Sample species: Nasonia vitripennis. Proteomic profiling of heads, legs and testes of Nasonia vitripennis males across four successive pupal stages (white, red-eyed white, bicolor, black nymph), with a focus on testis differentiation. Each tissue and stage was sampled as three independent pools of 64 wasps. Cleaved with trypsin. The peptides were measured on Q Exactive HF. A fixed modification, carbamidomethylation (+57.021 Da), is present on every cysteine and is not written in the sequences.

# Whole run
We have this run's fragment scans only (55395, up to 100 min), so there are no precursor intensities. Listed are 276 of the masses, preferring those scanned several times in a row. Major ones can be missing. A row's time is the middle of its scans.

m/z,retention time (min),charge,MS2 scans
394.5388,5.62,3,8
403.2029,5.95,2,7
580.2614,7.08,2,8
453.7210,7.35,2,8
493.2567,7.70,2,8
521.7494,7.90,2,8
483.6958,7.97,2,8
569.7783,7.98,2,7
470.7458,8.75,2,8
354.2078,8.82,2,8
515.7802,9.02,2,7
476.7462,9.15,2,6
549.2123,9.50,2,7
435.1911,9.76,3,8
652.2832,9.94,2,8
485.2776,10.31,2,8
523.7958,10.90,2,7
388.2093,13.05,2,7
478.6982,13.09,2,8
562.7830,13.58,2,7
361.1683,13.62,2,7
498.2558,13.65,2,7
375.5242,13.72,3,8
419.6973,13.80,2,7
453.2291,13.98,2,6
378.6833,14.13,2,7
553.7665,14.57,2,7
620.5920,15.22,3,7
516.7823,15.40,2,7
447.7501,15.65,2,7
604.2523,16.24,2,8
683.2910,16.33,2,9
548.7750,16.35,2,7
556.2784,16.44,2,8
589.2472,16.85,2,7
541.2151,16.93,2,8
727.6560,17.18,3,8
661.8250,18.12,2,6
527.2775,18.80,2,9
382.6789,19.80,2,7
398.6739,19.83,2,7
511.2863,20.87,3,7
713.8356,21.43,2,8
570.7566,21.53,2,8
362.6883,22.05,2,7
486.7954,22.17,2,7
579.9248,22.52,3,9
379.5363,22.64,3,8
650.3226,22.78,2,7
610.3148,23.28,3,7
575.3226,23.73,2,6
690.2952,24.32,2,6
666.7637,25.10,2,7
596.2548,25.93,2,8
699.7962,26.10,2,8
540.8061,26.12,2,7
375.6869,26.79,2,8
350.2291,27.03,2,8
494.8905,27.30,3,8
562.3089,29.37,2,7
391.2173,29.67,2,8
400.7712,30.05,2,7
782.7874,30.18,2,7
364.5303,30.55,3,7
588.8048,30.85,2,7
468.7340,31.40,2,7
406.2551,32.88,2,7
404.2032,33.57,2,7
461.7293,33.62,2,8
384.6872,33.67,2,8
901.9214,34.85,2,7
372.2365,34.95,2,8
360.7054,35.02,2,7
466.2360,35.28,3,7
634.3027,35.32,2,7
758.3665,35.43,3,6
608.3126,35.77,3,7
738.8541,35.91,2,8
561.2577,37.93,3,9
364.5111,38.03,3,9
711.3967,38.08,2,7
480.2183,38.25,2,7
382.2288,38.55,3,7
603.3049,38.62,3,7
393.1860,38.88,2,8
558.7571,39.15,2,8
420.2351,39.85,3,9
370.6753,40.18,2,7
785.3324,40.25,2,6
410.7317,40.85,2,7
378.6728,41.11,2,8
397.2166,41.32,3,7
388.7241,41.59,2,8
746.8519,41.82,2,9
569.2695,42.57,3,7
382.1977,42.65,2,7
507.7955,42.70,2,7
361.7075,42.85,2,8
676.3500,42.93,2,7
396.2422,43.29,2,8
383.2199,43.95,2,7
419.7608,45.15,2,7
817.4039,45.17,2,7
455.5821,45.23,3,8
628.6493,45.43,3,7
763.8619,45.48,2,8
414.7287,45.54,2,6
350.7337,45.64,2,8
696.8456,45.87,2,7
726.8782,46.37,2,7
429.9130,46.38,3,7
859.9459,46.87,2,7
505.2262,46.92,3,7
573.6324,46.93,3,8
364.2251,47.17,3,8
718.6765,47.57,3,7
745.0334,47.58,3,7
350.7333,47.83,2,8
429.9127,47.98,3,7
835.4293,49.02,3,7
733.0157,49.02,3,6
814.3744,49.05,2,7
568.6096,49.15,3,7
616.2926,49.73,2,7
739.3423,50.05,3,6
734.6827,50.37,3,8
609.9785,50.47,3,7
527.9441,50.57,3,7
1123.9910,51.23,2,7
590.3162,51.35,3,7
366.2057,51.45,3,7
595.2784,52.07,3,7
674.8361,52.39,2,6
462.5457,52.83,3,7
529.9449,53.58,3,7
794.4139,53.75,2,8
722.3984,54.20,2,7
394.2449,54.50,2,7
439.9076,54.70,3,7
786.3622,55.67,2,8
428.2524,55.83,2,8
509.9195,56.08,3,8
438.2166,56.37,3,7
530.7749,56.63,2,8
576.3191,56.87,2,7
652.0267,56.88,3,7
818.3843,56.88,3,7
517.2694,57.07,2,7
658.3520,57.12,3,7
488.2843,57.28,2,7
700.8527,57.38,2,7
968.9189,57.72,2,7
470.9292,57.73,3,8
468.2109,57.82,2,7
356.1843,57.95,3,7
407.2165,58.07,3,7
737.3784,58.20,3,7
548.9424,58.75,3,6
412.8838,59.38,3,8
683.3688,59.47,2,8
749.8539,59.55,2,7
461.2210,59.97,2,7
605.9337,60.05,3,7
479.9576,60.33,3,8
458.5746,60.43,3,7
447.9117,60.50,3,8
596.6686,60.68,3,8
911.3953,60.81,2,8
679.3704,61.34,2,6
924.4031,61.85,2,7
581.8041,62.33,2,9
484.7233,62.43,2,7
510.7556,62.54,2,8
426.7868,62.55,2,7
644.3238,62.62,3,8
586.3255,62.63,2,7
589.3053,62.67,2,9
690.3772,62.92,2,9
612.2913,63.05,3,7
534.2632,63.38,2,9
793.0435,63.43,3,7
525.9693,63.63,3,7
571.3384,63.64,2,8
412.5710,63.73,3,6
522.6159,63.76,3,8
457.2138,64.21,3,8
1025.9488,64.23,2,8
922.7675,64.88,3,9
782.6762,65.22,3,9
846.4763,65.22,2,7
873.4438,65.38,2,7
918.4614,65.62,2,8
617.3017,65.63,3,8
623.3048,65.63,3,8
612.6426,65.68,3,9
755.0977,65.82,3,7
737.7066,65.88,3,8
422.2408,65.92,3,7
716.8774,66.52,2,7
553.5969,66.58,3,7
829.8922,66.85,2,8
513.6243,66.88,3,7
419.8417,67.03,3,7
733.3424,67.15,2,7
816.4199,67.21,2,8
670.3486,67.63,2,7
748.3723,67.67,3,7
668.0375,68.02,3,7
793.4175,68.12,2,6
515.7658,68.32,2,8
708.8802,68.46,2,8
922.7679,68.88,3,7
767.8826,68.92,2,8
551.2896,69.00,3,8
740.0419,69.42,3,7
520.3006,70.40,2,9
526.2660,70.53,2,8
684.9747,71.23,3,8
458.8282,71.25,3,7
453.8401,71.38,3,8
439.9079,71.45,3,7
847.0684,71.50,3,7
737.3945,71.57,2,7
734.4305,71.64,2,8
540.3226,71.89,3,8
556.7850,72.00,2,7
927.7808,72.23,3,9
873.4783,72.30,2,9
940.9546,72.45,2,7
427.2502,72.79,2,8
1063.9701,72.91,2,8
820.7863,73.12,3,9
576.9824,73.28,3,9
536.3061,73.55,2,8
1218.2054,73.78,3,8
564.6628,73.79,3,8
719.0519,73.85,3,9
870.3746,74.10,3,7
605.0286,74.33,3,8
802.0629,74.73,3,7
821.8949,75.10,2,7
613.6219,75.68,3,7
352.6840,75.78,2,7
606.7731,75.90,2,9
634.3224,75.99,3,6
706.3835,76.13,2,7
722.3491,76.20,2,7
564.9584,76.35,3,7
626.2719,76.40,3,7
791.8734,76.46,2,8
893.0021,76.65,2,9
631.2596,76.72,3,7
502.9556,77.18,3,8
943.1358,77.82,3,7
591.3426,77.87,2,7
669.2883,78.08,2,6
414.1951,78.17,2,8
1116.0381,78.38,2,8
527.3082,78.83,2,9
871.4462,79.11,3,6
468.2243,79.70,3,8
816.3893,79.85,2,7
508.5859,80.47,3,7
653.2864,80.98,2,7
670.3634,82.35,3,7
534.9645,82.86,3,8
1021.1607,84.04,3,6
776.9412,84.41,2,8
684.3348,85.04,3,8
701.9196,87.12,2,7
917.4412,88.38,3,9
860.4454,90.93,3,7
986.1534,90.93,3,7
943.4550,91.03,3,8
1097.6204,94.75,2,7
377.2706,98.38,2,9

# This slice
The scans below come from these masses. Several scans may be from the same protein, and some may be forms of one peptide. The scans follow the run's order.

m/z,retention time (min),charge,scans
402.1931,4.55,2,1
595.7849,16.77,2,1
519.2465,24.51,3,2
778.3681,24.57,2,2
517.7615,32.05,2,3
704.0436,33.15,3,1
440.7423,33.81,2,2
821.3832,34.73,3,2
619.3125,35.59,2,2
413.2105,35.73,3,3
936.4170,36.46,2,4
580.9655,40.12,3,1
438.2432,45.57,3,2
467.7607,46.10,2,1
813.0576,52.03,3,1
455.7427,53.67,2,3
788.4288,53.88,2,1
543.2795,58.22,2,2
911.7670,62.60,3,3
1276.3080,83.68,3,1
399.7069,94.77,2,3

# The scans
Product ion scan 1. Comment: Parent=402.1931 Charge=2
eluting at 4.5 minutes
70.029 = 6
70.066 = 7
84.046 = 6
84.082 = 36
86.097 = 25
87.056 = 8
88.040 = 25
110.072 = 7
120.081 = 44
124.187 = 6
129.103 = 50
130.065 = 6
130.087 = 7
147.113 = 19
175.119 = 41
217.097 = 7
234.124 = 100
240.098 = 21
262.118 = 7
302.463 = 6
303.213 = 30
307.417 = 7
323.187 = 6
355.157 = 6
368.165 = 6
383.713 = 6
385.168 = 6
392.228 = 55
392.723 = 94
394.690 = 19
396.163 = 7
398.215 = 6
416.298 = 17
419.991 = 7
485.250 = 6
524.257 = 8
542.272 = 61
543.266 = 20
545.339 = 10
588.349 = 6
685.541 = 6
Fragment ions:
84.082,immonium K-NH3
87.056,a1
110.072,immonium H
120.081,immonium F
129.103,y1-H2O
130.087,y1-NH3
147.113,y1
234.124,a2
262.118,b2
398.215,y4
485.250,y5
524.257,y6-H2O
542.272,y6
Possible sequences:
1) NFGSGGHK | 0.98
Protein: Voltage-dependent anion-selective channel protein 3 (100120516, A0A7M7GKF6)

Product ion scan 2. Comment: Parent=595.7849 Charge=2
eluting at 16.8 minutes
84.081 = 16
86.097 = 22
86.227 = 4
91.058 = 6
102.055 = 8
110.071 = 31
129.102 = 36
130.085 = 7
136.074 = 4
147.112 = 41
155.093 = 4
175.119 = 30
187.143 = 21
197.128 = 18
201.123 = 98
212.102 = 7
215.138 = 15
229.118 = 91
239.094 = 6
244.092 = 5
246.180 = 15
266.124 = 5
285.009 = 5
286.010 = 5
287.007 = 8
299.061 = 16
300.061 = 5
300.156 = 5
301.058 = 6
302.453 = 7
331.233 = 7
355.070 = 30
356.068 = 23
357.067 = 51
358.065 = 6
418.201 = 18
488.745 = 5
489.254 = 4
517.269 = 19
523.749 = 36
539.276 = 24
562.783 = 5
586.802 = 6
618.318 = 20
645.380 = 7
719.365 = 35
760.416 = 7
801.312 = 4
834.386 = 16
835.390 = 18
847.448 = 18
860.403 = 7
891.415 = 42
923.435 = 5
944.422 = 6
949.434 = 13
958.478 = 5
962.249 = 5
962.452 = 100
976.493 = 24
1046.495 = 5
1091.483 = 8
Fragment ions:
102.055,immonium E
175.119,y1
201.123,a2
229.118,b2
244.092,QD internal
300.156,b3
418.201,y3
517.269,y4
618.318,y5
719.365,y6
834.386,y7
891.415,y8
962.452,y9
1091.483,y10
Possible sequences:
1) VEAGDTTVQDR | 0.99
Protein: ATP-binding cassette sub-family F member 1 (A0A7M7PZ73)
Looks chimeric with: LTESDKADLAK, 2+, precursor 595.82. Ions: y1 147.112, b2 215.138, y3 331.233, y7 760.416, y8 847.448, y9 976.493

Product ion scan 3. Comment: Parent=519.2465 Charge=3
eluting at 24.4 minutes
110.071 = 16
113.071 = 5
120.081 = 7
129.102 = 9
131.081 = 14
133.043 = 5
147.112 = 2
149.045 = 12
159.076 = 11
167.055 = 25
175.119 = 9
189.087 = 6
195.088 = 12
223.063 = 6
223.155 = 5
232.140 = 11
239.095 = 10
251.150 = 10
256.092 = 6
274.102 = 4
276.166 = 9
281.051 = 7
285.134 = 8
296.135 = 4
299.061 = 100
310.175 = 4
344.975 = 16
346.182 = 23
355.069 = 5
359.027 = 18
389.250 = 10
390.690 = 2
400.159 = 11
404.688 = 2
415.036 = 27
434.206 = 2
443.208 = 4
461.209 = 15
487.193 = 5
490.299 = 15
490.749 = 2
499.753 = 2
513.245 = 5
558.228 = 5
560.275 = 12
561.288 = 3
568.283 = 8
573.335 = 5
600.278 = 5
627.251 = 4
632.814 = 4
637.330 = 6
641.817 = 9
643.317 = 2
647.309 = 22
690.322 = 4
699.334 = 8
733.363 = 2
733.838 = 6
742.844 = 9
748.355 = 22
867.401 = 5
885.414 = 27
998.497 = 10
Fragment ions:
110.071,immonium H
120.081,immonium F
131.081,a2
159.076,b2
175.119,y1
189.087,TS internal
223.155,HL-CO internal
232.140,y2
251.150,HL internal
256.092,b3-H2O
274.102,b3
285.134,FH internal
346.182,y3
400.159,DFH internal
404.688,b7++
434.206,y8-H2O++
443.208,y8++
461.209,y4
487.193,SDFH internal
490.749,y9-H2O++
499.753,y9++
513.245,precursor-H2O+++
558.228,b5
560.275,y5
568.283,y10++
632.814,y11-H2O++
641.817,y11++
647.309,y6
690.322,y12-H2O++
699.334,y12++
733.838,y13-H2O++
742.844,y13++
748.355,y7
867.401,y8-H2O
885.414,y8
998.497,y9
Possible sequences:
1) ASDFHLHTSVDNGR | 0.99
Protein: Voltage-dependent anion-selective channel protein 3 (100120516, A0A7M7GKF6)

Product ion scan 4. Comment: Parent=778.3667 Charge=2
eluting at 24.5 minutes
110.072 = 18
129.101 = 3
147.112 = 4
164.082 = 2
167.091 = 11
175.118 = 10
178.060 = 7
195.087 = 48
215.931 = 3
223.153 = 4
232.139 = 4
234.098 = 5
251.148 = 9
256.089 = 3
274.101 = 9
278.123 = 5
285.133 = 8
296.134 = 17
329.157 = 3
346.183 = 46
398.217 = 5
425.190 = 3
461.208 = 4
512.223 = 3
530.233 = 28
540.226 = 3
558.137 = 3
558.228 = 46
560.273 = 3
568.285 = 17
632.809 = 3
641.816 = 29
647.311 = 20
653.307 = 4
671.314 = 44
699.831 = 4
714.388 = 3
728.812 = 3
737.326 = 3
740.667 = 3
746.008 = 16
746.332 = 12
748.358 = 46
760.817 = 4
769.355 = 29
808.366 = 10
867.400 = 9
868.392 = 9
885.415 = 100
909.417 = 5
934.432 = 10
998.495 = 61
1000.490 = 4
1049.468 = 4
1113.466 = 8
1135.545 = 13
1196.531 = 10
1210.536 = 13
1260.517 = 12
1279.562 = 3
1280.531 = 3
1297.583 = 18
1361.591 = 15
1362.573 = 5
The same neutral mass as scan 3, at another charge and at about the same time. Recurring here: that scan's y4, y5, y6, y7, y8, y9, y10++ and y11++.
Fragment ions:
110.072,immonium H
175.118,y1
223.153,HL-CO internal
232.139,y2
251.148,HL internal
256.089,b3-H2O
274.101,b3
285.133,FH internal
329.157,y3-NH3
346.183,y3
398.217,FHL internal
461.208,y4
530.233,a5
540.226,b5-H2O
558.228,b5
560.273,y5
568.285,y10++
632.809,y11-H2O++
641.816,y11++
647.311,y6
653.307,b6-H2O
671.314,b6
748.358,y7
769.355,precursor-H2O++
808.366,b7
867.400,y8-H2O
868.392,y8-NH3
885.415,y8
909.417,b8
998.495,y9
1135.545,y10
1210.536,b11
Possible sequences:
1) ASDFHLHTSVDNGR | 0.99
Protein: Voltage-dependent anion-selective channel protein 3 (100120516, A0A7M7GKF6)

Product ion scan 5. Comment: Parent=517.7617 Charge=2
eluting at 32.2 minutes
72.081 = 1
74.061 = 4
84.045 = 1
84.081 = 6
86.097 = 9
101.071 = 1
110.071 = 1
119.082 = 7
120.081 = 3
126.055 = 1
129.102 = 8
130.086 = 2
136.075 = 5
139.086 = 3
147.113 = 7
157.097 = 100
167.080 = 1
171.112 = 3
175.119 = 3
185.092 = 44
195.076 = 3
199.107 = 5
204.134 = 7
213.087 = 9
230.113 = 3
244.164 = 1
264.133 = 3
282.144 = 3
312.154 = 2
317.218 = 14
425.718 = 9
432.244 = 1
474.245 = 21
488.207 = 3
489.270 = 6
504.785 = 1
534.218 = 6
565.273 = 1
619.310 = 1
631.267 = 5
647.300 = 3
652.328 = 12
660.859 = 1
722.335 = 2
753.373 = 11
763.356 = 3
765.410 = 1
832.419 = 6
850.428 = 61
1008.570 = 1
Fragment ions:
74.061,immonium T
84.081,immonium K-NH3
86.097,immonium L/I
129.102,y1-H2O
130.086,y1-NH3
136.075,immonium Y
147.113,y1
157.097,a2
167.080,b2-H2O
171.112,LG internal
185.092,b2
199.107,PT internal
204.134,y2
264.133,b3-H2O
282.144,b3
317.218,y3
425.718,y8++
432.244,y4
474.245,y9++
489.270,y5
534.218,PTYGD internal
631.267,PPTYGD internal
647.300,PTYGDL internal
652.328,y6
753.373,y7
832.419,y8-H2O
850.428,y8
Possible sequences:
1) SPPTYGDLGK | 0.99
Protein: Voltage-dependent anion-selective channel protein 3 (100120516, A0A7M7GKF6)

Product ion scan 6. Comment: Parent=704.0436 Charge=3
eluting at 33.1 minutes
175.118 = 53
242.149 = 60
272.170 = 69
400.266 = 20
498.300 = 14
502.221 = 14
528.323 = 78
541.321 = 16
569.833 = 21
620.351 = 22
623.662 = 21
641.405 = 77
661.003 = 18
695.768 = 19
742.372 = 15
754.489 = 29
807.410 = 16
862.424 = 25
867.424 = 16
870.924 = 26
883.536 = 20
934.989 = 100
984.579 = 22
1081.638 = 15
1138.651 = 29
Fragment ions:
175.118,y1
242.149,b2
272.170,y2
400.266,y3
498.300,b4
528.323,y4
541.321,y9++
569.833,y10++
620.351,y11++
623.662,y16+++
641.405,y5
754.489,y6
862.424,y15-NH3++
883.536,y7
934.989,y16++
984.579,y8
1081.638,y9
1138.651,y10
Possible sequences:
1) IQKQEEDTGPTELLQKPR | 0.99
Protein: ATP-binding cassette sub-family F member 1 (A0A7M7PZ73)

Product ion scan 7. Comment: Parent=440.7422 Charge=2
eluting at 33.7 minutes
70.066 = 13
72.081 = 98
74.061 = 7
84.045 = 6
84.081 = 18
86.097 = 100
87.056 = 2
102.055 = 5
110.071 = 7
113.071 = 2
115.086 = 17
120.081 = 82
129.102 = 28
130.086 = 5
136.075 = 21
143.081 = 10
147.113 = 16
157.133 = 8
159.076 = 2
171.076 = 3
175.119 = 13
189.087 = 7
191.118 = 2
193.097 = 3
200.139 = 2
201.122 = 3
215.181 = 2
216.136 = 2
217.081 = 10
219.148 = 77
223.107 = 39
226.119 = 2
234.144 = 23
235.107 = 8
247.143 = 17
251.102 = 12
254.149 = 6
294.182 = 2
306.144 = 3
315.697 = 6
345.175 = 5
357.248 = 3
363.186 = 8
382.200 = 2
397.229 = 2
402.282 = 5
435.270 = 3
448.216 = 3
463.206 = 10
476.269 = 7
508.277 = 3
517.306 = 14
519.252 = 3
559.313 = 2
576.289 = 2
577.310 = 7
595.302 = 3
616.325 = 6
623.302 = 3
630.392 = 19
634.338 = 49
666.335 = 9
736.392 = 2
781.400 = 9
Fragment ions:
72.081,immonium V
74.061,immonium T
84.045,immonium E-H2O
84.081,immonium K-NH3
86.097,immonium L/I
102.055,immonium E
120.081,immonium F
129.102,y1-H2O
130.086,y1-NH3
147.113,y1
159.076,GT internal
189.087,ES-CO internal
216.136,y2-H2O
217.081,ES internal
219.148,a2
234.144,y2
247.143,b2
306.144,FGT internal
345.175,y3-H2O
363.186,y3
382.200,y7-H2O++
476.269,y4
577.310,y5
616.325,y6-H2O
634.338,y6
781.400,y7
Possible sequences:
1) VFGTLESK | 0.99
Protein: Voltage-dependent anion-selective channel protein 3 (100120516, A0A7M7GKF6)

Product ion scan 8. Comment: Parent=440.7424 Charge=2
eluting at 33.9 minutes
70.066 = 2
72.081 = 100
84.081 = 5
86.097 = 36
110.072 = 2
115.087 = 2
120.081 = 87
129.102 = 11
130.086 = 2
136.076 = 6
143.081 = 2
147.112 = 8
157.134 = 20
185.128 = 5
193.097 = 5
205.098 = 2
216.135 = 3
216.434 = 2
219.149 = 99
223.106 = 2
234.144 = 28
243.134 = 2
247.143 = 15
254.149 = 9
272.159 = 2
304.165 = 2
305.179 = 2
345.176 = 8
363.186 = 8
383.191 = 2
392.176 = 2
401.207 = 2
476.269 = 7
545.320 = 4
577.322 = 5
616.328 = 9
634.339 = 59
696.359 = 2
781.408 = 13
Same precursor as scan 7 and at about the same time. Shared peaks include scan 7's b2, y1, y2, y3, y4, y5, y6 and y7.
Fragment ions:
72.081,immonium V
84.081,immonium K-NH3
86.097,immonium L/I
120.081,immonium F
129.102,y1-H2O
130.086,y1-NH3
147.112,y1
205.098,FG internal
216.135,y2-H2O
219.149,a2
234.144,y2
243.134,LE internal
247.143,b2
254.149,GTL-H2O internal
272.159,GTL internal
304.165,b3
345.176,y3-H2O
363.186,y3
476.269,y4
577.322,y5
616.328,y6-H2O
634.339,y6
781.408,y7
Possible sequences:
1) VFGTLESK | 0.99
Protein: Voltage-dependent anion-selective channel protein 3 (100120516, A0A7M7GKF6)

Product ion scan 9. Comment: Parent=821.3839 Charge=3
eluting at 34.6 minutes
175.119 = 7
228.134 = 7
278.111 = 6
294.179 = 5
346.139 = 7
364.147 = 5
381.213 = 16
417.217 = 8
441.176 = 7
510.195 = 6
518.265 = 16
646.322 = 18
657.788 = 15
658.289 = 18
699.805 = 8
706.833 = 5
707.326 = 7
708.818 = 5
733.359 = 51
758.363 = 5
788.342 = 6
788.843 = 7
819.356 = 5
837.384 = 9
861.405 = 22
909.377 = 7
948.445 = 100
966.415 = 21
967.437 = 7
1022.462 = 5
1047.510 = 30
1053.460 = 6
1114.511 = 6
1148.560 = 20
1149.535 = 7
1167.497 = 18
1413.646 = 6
Fragment ions:
175.119,y1
417.217,y3
518.265,y4
646.322,y5
657.788,b13++
658.289,b13++ isotope
699.805,b14-NH3++
733.359,y6
837.384,b9
861.405,y7
948.445,y8
966.415,b10
1047.510,y9
1053.460,b11
1148.560,y10
1167.497,b12
Possible sequences:
1) AGGQGHSELESNFTVSQSQTQNR | 0.99
Protein: ATP-binding cassette sub-family F member 1 (A0A7M7PZ73)

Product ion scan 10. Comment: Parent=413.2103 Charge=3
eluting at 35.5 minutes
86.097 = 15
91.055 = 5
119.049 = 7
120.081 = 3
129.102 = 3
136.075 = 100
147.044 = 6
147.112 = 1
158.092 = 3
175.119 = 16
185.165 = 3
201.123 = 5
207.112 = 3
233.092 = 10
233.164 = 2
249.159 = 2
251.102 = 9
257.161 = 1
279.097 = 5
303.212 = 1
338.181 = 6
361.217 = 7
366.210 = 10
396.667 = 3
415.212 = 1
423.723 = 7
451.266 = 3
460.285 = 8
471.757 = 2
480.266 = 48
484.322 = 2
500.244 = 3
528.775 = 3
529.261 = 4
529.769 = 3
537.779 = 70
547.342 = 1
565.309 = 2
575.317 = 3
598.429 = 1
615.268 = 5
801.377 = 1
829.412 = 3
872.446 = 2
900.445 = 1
Fragment ions:
86.097,immonium L/I
136.075,immonium Y
158.092,y1-NH3
175.119,y1
251.102,a2
257.161,y2-NH3
279.097,b2
361.217,y3
366.210,y6++
415.212,y7-NH3++
423.723,y7++
460.285,y4
471.757,y8-NH3++
480.266,y8++
500.244,DLDR internal
528.775,y9-H2O++
529.261,y9-NH3++
537.779,y9++
575.317,y5
829.412,y7-NH3
Possible sequences:
1) YDLDRDVSVR | 0.99
Protein: Voltage-dependent anion-selective channel protein 3 (100120516, A0A7M7GKF6)

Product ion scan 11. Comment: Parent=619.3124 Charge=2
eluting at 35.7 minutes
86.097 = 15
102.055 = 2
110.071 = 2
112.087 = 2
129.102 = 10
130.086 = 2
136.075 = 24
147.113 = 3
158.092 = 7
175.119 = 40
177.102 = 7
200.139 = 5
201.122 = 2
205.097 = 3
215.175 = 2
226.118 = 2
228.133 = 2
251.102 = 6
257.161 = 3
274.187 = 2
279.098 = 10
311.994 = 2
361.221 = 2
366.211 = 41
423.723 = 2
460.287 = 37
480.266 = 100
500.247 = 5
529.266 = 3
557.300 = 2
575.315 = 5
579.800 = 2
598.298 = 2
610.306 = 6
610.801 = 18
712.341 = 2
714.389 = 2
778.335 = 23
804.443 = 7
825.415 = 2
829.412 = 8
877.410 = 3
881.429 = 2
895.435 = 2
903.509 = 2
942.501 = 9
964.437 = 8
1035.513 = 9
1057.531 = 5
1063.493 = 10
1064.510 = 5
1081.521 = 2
Same neutral mass as scan 10, in a different charge state and at about the same time. Shared peaks include scan 10's b2, y1, y3, y4, y5, y6++, y7++ and y8++.
Fragment ions:
86.097,immonium L/I
112.087,immonium R-NH3
136.075,immonium Y
158.092,y1-NH3
175.119,y1
251.102,a2
257.161,y2-NH3
274.187,y2
279.098,b2
361.221,y3
366.211,y6++
423.723,y7++
460.287,y4
480.266,y8++
500.247,DLDR internal
529.266,y9-NH3++
557.300,y5-H2O
575.315,y5
610.306,precursor-H2O++
610.801,precursor-NH3++
714.389,y6-NH3
778.335,b6
829.412,y7-NH3
877.410,b7
942.501,y8-NH3
964.437,b8
1057.531,y9-NH3
Possible sequences:
1) YDLDRDVSVR | 0.99
Protein: Voltage-dependent anion-selective channel protein 3 (100120516, A0A7M7GKF6)

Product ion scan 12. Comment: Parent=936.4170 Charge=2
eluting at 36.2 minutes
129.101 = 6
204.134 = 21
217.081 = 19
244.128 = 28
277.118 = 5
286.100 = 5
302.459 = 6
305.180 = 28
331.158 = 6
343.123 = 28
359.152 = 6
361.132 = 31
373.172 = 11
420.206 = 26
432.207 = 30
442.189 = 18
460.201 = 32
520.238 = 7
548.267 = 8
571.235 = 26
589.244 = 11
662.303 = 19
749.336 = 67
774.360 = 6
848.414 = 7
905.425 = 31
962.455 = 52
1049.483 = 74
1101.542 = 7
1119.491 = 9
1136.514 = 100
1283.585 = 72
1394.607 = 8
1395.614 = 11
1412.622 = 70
Fragment ions:
129.101,y1-H2O
204.134,y2
217.081,b2
244.128,SGV internal
277.118,EF internal
286.100,b3-H2O
305.180,y3
343.123,b4-H2O
359.152,DSGV internal
361.132,b4
373.172,SGVE internal
420.206,y4
432.207,a5
442.189,b5-H2O
460.201,b5
548.267,y5
571.235,b6-H2O
589.244,b6
662.303,y6
749.336,y7
848.414,y8
905.425,y9
962.455,y10
1049.483,y11
1119.491,y12-NH3
1136.514,y12
1283.585,y13
1394.607,y14-H2O
1395.614,y14-NH3
1412.622,y14
Possible sequences:
1) TDSGVEFSSGGVSNQDTGK | 0.99
Protein: Voltage-dependent anion-selective channel protein 3 (100120516, A0A7M7GKF6)

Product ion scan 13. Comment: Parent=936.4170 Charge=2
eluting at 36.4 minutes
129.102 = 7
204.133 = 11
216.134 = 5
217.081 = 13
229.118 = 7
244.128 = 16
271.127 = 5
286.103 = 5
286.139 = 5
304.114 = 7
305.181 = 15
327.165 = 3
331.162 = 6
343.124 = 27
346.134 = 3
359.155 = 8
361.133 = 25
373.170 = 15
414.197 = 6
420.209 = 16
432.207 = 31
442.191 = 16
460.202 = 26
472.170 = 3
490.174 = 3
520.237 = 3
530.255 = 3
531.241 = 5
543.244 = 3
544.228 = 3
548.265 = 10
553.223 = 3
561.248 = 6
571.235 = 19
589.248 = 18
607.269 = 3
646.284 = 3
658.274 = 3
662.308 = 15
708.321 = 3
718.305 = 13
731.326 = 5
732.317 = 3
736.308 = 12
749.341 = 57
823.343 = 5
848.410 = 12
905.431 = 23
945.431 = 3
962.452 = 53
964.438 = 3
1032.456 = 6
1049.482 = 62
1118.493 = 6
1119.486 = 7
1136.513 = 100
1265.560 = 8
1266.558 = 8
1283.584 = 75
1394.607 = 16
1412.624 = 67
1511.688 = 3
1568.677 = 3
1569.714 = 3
The same precursor as scan 12 and at about the same time. Shared peaks include that scan's y7, y8, y9, y10, y11, y12, y13 and y14.
Fragment ions:
129.102,y1-H2O
204.133,y2
217.081,b2
229.118,VE internal
244.128,SGV internal
286.103,b3-H2O
286.139,GVE internal
304.114,b3
305.181,y3
343.124,b4-H2O
359.155,DSGV internal
361.133,b4
373.170,SGVE internal
420.209,y4
432.207,a5
442.191,b5-H2O
460.202,b5
530.255,y5-H2O
531.241,y5-NH3
548.265,y5
561.248,a6
571.235,b6-H2O
589.248,b6
662.308,y6
708.321,a7
718.305,b7-H2O
731.326,y7-H2O
732.317,y7-NH3
736.308,b7
749.341,y7
823.343,b8
848.410,y8
905.431,y9
945.431,y10-NH3
962.452,y10
1032.456,y11-NH3
1049.482,y11
1118.493,y12-H2O
1119.486,y12-NH3
1136.513,y12
1265.560,y13-H2O
1266.558,y13-NH3
1283.584,y13
1394.607,y14-H2O
1412.624,y14
1511.688,y15
Possible sequences:
1) TDSGVEFSSGGVSNQDTGK | 0.99
Protein: Voltage-dependent anion-selective channel protein 3 (100120516, A0A7M7GKF6)

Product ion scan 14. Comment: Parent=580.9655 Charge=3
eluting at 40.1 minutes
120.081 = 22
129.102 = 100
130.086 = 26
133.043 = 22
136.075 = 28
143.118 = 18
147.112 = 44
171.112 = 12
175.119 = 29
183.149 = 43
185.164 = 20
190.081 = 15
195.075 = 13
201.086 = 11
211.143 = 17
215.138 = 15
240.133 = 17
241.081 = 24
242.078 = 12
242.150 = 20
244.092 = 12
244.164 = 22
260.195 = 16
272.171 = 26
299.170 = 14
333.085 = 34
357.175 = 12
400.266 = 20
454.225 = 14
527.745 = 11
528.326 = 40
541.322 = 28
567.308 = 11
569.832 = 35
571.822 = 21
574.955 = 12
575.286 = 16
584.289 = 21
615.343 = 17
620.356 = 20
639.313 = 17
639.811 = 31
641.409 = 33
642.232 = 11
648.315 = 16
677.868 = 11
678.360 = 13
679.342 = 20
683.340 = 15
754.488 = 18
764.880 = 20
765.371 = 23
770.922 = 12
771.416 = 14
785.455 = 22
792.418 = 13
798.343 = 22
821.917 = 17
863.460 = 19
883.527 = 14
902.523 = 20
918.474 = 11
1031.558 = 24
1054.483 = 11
Compared with scan 6, the neutral mass is about 369.23 Da lighter. Shared peaks include that scan's y3, y4, y5, y6, y7, y9++, y10++ and y11++.
Fragment ions:
175.119,y1
241.081,b2-NH3
272.171,y2
357.175,TGPT internal
400.266,y3
528.326,y4
541.322,y9++
569.832,y10++
574.955,precursor-H2O+++
575.286,precursor-NH3+++
620.356,y11++
641.409,y5
642.232,b6-H2O
677.868,y12++
754.488,y6
883.527,y7
Possible sequences:
1) QEEDTGPTELLQKPR | 0.99
Protein: ATP-binding cassette sub-family F member 1 (A0A7M7PZ73)

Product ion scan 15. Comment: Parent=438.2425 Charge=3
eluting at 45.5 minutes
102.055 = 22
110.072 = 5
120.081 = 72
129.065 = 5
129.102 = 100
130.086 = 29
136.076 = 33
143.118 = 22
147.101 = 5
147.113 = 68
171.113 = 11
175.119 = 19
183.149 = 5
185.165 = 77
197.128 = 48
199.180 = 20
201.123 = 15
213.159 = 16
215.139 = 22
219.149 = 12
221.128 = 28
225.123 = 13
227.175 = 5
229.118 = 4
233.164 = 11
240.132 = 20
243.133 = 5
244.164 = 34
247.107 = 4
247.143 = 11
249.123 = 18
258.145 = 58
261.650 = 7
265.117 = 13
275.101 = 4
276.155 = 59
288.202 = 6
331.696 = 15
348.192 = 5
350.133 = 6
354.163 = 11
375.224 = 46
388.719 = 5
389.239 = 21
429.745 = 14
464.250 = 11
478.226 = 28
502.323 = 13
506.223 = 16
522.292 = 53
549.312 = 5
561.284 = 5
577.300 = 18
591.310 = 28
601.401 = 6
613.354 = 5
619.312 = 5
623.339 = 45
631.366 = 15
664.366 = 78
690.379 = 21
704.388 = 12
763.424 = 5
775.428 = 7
Fragment ions:
102.055,immonium E
120.081,immonium F
129.102,y1-H2O
130.086,y1-NH3
136.076,immonium Y
147.113,y1
258.145,y2-H2O
261.650,y4++
276.155,y2
348.192,TFV internal
350.133,EYG internal
375.224,y3
522.292,y4
577.300,b5
623.339,y5
690.379,b6
775.428,y7-H2O
Possible sequences:
1) VKEYGLTFVEK | 0.99
Protein: Voltage-dependent anion-selective channel protein 3 (100120516, A0A7M7GKF6)
Looks chimeric with: GLLIDTSR, 2+, precursor 437.75. Ions: b2 171.113, y1 175.119, y4 478.226, y5 591.310, b6 613.354, y6 704.388

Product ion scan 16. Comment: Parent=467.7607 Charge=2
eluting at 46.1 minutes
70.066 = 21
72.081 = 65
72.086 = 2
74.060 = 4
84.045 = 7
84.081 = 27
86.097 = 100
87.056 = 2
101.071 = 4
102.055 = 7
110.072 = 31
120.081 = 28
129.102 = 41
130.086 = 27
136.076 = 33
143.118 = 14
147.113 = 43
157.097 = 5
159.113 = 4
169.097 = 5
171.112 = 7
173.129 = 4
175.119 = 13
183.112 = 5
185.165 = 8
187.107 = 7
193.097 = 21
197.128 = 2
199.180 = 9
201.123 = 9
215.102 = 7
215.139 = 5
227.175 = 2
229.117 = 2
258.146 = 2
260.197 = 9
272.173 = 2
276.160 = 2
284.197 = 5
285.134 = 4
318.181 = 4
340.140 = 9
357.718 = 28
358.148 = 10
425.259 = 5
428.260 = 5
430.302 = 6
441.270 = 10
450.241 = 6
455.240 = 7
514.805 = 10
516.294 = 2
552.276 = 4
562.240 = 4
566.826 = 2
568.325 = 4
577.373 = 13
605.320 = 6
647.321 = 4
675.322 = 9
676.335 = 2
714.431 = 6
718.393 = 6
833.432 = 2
Fragment ions:
84.081,immonium K-NH3
86.097,immonium L/I
110.072,immonium H
120.081,immonium F
129.102,y1-H2O
130.086,y1-NH3
136.076,immonium Y
143.118,GL-CO internal
147.113,y1
171.112,GL internal
193.097,a2
199.180,LL-CO internal
227.175,LL internal
260.197,y2
284.197,GLL internal
285.134,HF internal
318.181,FGL internal
340.140,b3-H2O
357.718,y6++
358.148,b3
430.302,y4
455.240,HFGL internal
562.240,b5
577.373,y5
675.322,b6
714.431,y6
Possible sequences:
1) GYHFGLLK | 0.99
Protein: Voltage-dependent anion-selective channel protein 3 (100120516, A0A7M7GKF6)

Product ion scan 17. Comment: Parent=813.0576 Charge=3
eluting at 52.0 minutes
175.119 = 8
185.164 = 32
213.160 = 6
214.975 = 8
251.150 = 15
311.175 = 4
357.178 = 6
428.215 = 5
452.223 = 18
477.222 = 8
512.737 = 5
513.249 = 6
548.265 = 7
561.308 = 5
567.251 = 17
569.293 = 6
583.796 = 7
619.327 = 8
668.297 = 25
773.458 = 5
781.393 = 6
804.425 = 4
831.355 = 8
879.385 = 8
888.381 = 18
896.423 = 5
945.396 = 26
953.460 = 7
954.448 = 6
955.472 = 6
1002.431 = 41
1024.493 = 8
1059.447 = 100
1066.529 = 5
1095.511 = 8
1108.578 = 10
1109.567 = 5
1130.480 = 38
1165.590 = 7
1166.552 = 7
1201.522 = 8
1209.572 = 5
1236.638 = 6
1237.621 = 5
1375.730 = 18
Fragment ions:
175.119,y1
185.164,a2
213.160,b2
251.150,IH internal
452.223,y3
567.251,y4
668.297,y5
773.458,b7
831.355,y6
888.381,y7
945.396,y8
1002.431,y9
1059.447,y10
1108.578,b10
1130.480,y11
1165.590,b11
1201.522,y12
1236.638,b12
Possible sequences:
1) VLPIHNVGYDGAAAGGGGYTDYNR | 0.99
Protein: RRM domain-containing protein (A0A7M7QR68)

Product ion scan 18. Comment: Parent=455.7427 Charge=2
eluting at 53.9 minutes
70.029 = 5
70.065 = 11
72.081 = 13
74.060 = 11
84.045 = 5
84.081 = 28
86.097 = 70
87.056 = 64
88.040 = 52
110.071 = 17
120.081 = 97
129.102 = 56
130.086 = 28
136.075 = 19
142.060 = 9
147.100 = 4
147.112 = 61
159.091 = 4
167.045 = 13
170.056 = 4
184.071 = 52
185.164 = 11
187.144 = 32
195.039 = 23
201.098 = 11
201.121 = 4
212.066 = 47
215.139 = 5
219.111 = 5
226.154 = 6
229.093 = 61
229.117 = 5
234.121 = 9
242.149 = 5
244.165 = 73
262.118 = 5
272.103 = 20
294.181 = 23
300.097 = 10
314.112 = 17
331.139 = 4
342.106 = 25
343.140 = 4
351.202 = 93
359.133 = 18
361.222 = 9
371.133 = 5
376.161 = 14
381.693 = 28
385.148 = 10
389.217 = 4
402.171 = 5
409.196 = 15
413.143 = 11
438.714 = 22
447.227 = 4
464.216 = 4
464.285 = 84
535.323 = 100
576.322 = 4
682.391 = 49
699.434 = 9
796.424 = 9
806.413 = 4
Fragment ions:
84.081,immonium K-NH3
86.097,immonium L/I
87.056,a1
120.081,immonium F
129.102,y1-H2O
130.086,y1-NH3
147.112,y1
201.098,a2
212.066,b2-NH3
219.111,FA internal
229.093,b2
234.121,NF-CO internal
242.149,ALG internal
262.118,NF internal
294.181,y2
351.202,y3
359.133,b3-NH3
376.161,b3
389.217,FALG internal
447.227,precursor-NH3++
464.285,y4
535.323,y5
682.391,y6
Possible sequences:
1) NNFALGFK | 0.99
Protein: Voltage-dependent anion-selective channel protein 3 (100120516, A0A7M7GKF6)

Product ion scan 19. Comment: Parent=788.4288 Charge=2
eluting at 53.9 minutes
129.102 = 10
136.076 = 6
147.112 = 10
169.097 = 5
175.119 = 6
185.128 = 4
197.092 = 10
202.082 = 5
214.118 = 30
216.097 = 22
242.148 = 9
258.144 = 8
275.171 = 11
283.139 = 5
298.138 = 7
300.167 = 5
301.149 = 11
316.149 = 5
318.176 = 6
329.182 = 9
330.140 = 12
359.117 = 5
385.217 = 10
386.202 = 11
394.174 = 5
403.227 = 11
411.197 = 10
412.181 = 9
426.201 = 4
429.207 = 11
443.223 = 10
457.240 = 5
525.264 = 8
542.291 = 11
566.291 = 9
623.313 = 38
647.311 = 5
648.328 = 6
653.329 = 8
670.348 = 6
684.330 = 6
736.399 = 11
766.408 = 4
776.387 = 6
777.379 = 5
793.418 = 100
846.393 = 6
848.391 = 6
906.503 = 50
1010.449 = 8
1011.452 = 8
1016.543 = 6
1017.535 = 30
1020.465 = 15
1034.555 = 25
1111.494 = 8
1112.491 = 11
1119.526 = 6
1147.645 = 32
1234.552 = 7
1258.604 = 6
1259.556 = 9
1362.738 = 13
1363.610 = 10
Fragment ions:
129.102,y1-H2O
136.076,immonium Y
147.112,y1
197.092,b2-NH3
202.082,NS internal
214.118,b2
216.097,SQ internal
242.148,QL internal
258.144,y2-NH3
275.171,y2
283.139,b3-H2O
301.149,b3
329.182,SQL internal
330.140,NSQ internal
385.217,y3-H2O
386.202,y3-NH3
403.227,y3
411.197,b4-H2O
412.181,b4-NH3
429.207,b4
443.223,NSQL internal
457.240,SQLQ internal
525.264,b5-NH3
542.291,b5
566.291,y4
623.313,y5
653.329,b6-NH3
670.348,b6
736.399,y6
766.408,b7-NH3
776.387,y7-NH3
793.418,y7
906.503,y8
1017.535,y9-NH3
1034.555,y9
1147.645,y10
1362.738,y12
Possible sequences:
1) VNSQLQIGLGYQQK | 0.99
Protein: Voltage-dependent anion-selective channel protein 3 (100120516, A0A7M7GKF6)

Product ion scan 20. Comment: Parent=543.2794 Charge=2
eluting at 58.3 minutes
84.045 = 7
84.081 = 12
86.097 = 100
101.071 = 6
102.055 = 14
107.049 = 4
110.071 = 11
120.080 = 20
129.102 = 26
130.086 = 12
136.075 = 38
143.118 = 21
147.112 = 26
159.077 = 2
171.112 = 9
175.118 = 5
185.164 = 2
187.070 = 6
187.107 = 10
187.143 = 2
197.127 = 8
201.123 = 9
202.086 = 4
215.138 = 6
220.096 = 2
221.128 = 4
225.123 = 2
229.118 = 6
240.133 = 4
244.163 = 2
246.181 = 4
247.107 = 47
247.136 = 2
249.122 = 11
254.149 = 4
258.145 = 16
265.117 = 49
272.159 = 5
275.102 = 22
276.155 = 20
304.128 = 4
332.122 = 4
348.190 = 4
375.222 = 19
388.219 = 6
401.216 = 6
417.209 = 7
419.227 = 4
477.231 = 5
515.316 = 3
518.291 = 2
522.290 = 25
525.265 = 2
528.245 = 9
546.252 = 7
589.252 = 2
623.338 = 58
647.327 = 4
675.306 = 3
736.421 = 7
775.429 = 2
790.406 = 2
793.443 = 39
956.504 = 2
Relative to scan 15, this peptide measures about 227.16 Da lighter. Shared peaks include that scan's y1, y2, y3, y4 and y5.
Fragment ions:
84.045,immonium E-H2O
84.081,immonium K-NH3
86.097,immonium L/I
102.055,a1
120.080,immonium F
129.102,y1-H2O
130.086,y1-NH3
136.075,immonium Y
143.118,GL-CO internal
147.112,y1
171.112,GL internal
187.143,LT-CO internal
197.127,LT-H2O internal
201.123,VE-CO internal
215.138,LT internal
221.128,TF-CO internal
229.118,VE internal
249.122,TF internal
254.149,GLT-H2O internal
258.145,y2-H2O
265.117,a2
272.159,GLT internal
275.102,b2-H2O
276.155,y2
332.122,b3-H2O
348.190,TFV internal
375.222,y3
388.219,y7-H2O++
419.227,GLTF internal
477.231,TFVE internal
522.290,y4
546.252,b5-H2O
623.338,y5
736.421,y6
775.429,y7-H2O
793.443,y7
956.504,y8
Possible sequences:
1) EYGLTFVEK | 0.99
Protein: Voltage-dependent anion-selective channel protein 3 (100120516, A0A7M7GKF6)

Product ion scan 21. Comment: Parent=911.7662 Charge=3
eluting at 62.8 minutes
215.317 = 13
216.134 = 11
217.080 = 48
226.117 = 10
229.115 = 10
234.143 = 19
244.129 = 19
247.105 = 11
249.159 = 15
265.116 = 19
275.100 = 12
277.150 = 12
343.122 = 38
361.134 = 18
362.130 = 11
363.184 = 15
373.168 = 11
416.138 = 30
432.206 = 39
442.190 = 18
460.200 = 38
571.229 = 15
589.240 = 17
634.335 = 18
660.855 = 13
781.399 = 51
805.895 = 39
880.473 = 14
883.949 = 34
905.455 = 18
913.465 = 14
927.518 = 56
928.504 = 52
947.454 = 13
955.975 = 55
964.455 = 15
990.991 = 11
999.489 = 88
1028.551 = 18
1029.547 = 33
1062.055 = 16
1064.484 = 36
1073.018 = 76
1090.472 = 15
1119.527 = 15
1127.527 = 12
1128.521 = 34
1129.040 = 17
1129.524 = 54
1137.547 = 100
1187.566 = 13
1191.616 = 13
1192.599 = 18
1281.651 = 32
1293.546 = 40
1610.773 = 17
Against scan 12, the neutral mass is about 861.46 Da heavier. The peaks in common include scan 12's b2, b4, b5 and b6. Moved by the same mass: scan 12's y4 to 1281.651 (y12 here), y7 to 1610.773 (y15 here).
Fragment ions:
216.134,y2-H2O
217.080,b2
226.117,SGV-H2O internal
229.115,VE internal
234.143,y2
244.129,SGV internal
343.122,b4-H2O
361.134,b4
363.184,y3
373.168,SGVE internal
432.206,a5
442.190,b5-H2O
460.200,b5
571.229,b6-H2O
589.240,b6
634.335,y6
781.399,y7
805.895,y15++
880.473,y8
883.949,y17++
947.454,y19-NH3++
955.975,y19++
990.991,y20-NH3++
999.489,y20++
1073.018,y21++
1128.521,y22-H2O++
1129.040,y22-NH3++
1129.524,b23++
1137.547,y22++
1281.651,y12
1610.773,y15
Possible sequences:
1) TDSGVEFSSGGVSNQDTGKVFGTLESK | 0.99
Protein: Voltage-dependent anion-selective channel protein 3 (100120516, A0A7M7GKF6)

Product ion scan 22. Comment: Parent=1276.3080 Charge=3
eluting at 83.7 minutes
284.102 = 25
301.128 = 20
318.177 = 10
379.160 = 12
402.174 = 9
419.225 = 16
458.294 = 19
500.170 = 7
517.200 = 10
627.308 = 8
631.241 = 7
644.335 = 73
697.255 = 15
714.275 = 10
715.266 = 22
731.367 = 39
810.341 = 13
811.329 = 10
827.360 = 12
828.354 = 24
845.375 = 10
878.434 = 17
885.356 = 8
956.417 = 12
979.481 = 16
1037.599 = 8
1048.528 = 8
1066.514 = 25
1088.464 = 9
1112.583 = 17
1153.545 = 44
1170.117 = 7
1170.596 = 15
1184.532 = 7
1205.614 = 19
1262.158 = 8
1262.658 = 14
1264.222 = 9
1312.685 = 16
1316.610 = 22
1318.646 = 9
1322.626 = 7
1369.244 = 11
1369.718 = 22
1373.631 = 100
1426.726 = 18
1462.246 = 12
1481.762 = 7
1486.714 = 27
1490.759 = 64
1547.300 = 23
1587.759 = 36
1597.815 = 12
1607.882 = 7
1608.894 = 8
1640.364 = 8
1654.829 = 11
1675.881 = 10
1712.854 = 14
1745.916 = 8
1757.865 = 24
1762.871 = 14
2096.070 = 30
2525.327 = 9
Fragment ions:
284.102,b2-NH3
301.128,b2
318.177,y3
402.174,b3
419.225,y4
500.170,b4-NH3
517.200,b4
627.308,y6-NH3
631.241,b5
644.335,y6
714.275,b6-H2O
715.266,b6-NH3
731.367,y7
827.360,b7-H2O
828.354,b7-NH3
845.375,b7
878.434,y8
956.417,b9-NH3
979.481,y9
1048.528,y20++
1066.514,y10
1088.464,b10
1112.583,y21++
1153.545,y11
1184.532,b11-NH3
1205.614,y23++
1262.158,y24++
1262.658,y24++ isotope
1312.685,y25++
1316.610,y12
1373.631,y13
1426.726,y27++
1462.246,y28++
1481.762,y29-H2O++
1486.714,b14
1490.759,y29++
1547.300,y30++
1587.759,y15
1597.815,y31++
1654.829,y32++
1757.865,y17
1762.871,y34++
2096.070,y20
Possible sequences:
1) WNTDNTLGADITLADKPLQGLTIGYSSTFSPQTGNK picked at isotope +2 | 0.99
Protein: Voltage-dependent anion-selective channel protein 3 (100120516, A0A7M7GKF6)

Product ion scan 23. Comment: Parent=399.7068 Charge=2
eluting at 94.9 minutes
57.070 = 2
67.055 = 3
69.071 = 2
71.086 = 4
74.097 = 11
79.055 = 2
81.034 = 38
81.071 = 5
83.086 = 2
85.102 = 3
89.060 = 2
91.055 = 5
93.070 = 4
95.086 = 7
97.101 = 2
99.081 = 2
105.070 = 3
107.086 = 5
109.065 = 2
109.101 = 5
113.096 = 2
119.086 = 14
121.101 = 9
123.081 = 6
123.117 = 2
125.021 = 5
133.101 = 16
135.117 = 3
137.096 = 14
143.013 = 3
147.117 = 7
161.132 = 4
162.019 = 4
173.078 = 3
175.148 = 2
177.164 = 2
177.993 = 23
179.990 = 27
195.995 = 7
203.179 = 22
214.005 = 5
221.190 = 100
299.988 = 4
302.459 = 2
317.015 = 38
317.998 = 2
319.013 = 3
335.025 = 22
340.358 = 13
Fragment ions: none
Possible sequences: unknown

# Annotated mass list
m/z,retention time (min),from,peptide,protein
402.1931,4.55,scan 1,NFGSGGHK,Voltage-dependent anion-selective channel protein 3 (A0A7M7GKF6)
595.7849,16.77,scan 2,VEAGDTTVQDR,ATP-binding cassette sub-family F member 1 (A0A7M7PZ73)
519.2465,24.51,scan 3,ASDFHLHTSVDNGR,Voltage-dependent anion-selective channel protein 3 (A0A7M7GKF6)
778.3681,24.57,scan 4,ASDFHLHTSVDNGR,Voltage-dependent anion-selective channel protein 3 (A0A7M7GKF6)
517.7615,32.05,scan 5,SPPTYGDLGK,Voltage-dependent anion-selective channel protein 3 (A0A7M7GKF6)
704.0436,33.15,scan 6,IQKQEEDTGPTELLQKPR,ATP-binding cassette sub-family F member 1 (A0A7M7PZ73)
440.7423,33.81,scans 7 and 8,VFGTLESK,Voltage-dependent anion-selective channel protein 3 (A0A7M7GKF6)
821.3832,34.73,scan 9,AGGQGHSELESNFTVSQSQTQNR,ATP-binding cassette sub-family F member 1 (A0A7M7PZ73)
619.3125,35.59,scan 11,YDLDRDVSVR,Voltage-dependent anion-selective channel protein 3 (A0A7M7GKF6)
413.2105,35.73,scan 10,YDLDRDVSVR,Voltage-dependent anion-selective channel protein 3 (A0A7M7GKF6)
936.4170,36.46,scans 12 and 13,TDSGVEFSSGGVSNQDTGK,Voltage-dependent anion-selective channel protein 3 (A0A7M7GKF6)
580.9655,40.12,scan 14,QEEDTGPTELLQKPR,ATP-binding cassette sub-family F member 1 (A0A7M7PZ73)
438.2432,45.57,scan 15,VKEYGLTFVEK,Voltage-dependent anion-selective channel protein 3 (A0A7M7GKF6)
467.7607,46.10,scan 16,GYHFGLLK,Voltage-dependent anion-selective channel protein 3 (A0A7M7GKF6)
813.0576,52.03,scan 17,VLPIHNVGYDGAAAGGGGYTDYNR,RRM domain-containing protein (A0A7M7QR68)
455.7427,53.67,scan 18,NNFALGFK,Voltage-dependent anion-selective channel protein 3 (A0A7M7GKF6)
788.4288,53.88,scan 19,VNSQLQIGLGYQQK,Voltage-dependent anion-selective channel protein 3 (A0A7M7GKF6)
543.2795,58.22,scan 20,EYGLTFVEK,Voltage-dependent anion-selective channel protein 3 (A0A7M7GKF6)
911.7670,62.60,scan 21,TDSGVEFSSGGVSNQDTGKVFGTLESK,Voltage-dependent anion-selective channel protein 3 (A0A7M7GKF6)
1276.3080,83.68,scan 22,WNTDNTLGADITLADKPLQGLTIGYSSTFSPQTGNK picked at isotope +2,Voltage-dependent anion-selective channel protein 3 (A0A7M7GKF6)
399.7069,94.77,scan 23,no label,-

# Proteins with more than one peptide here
- Scans 1, 3, 4, 5, 7, 8, 10, 11, 12, 13, 15, 16, 18, 19, 20, 21 and 22: 13 peptides of Voltage-dependent anion-selective channel protein 3 (100120516, A0A7M7GKF6). These scans cover residues 2-11, 20-27, 34-60, 63-109, 167-188, 225-234, 237-250 and 267-274 of its 283 residues.
- Scans 2, 6, 9 and 14: 4 peptides of ATP-binding cassette sub-family F member 1 (A0A7M7PZ73). These scans cover residues 45-67, 175-185 and 364-381 of its 627 residues.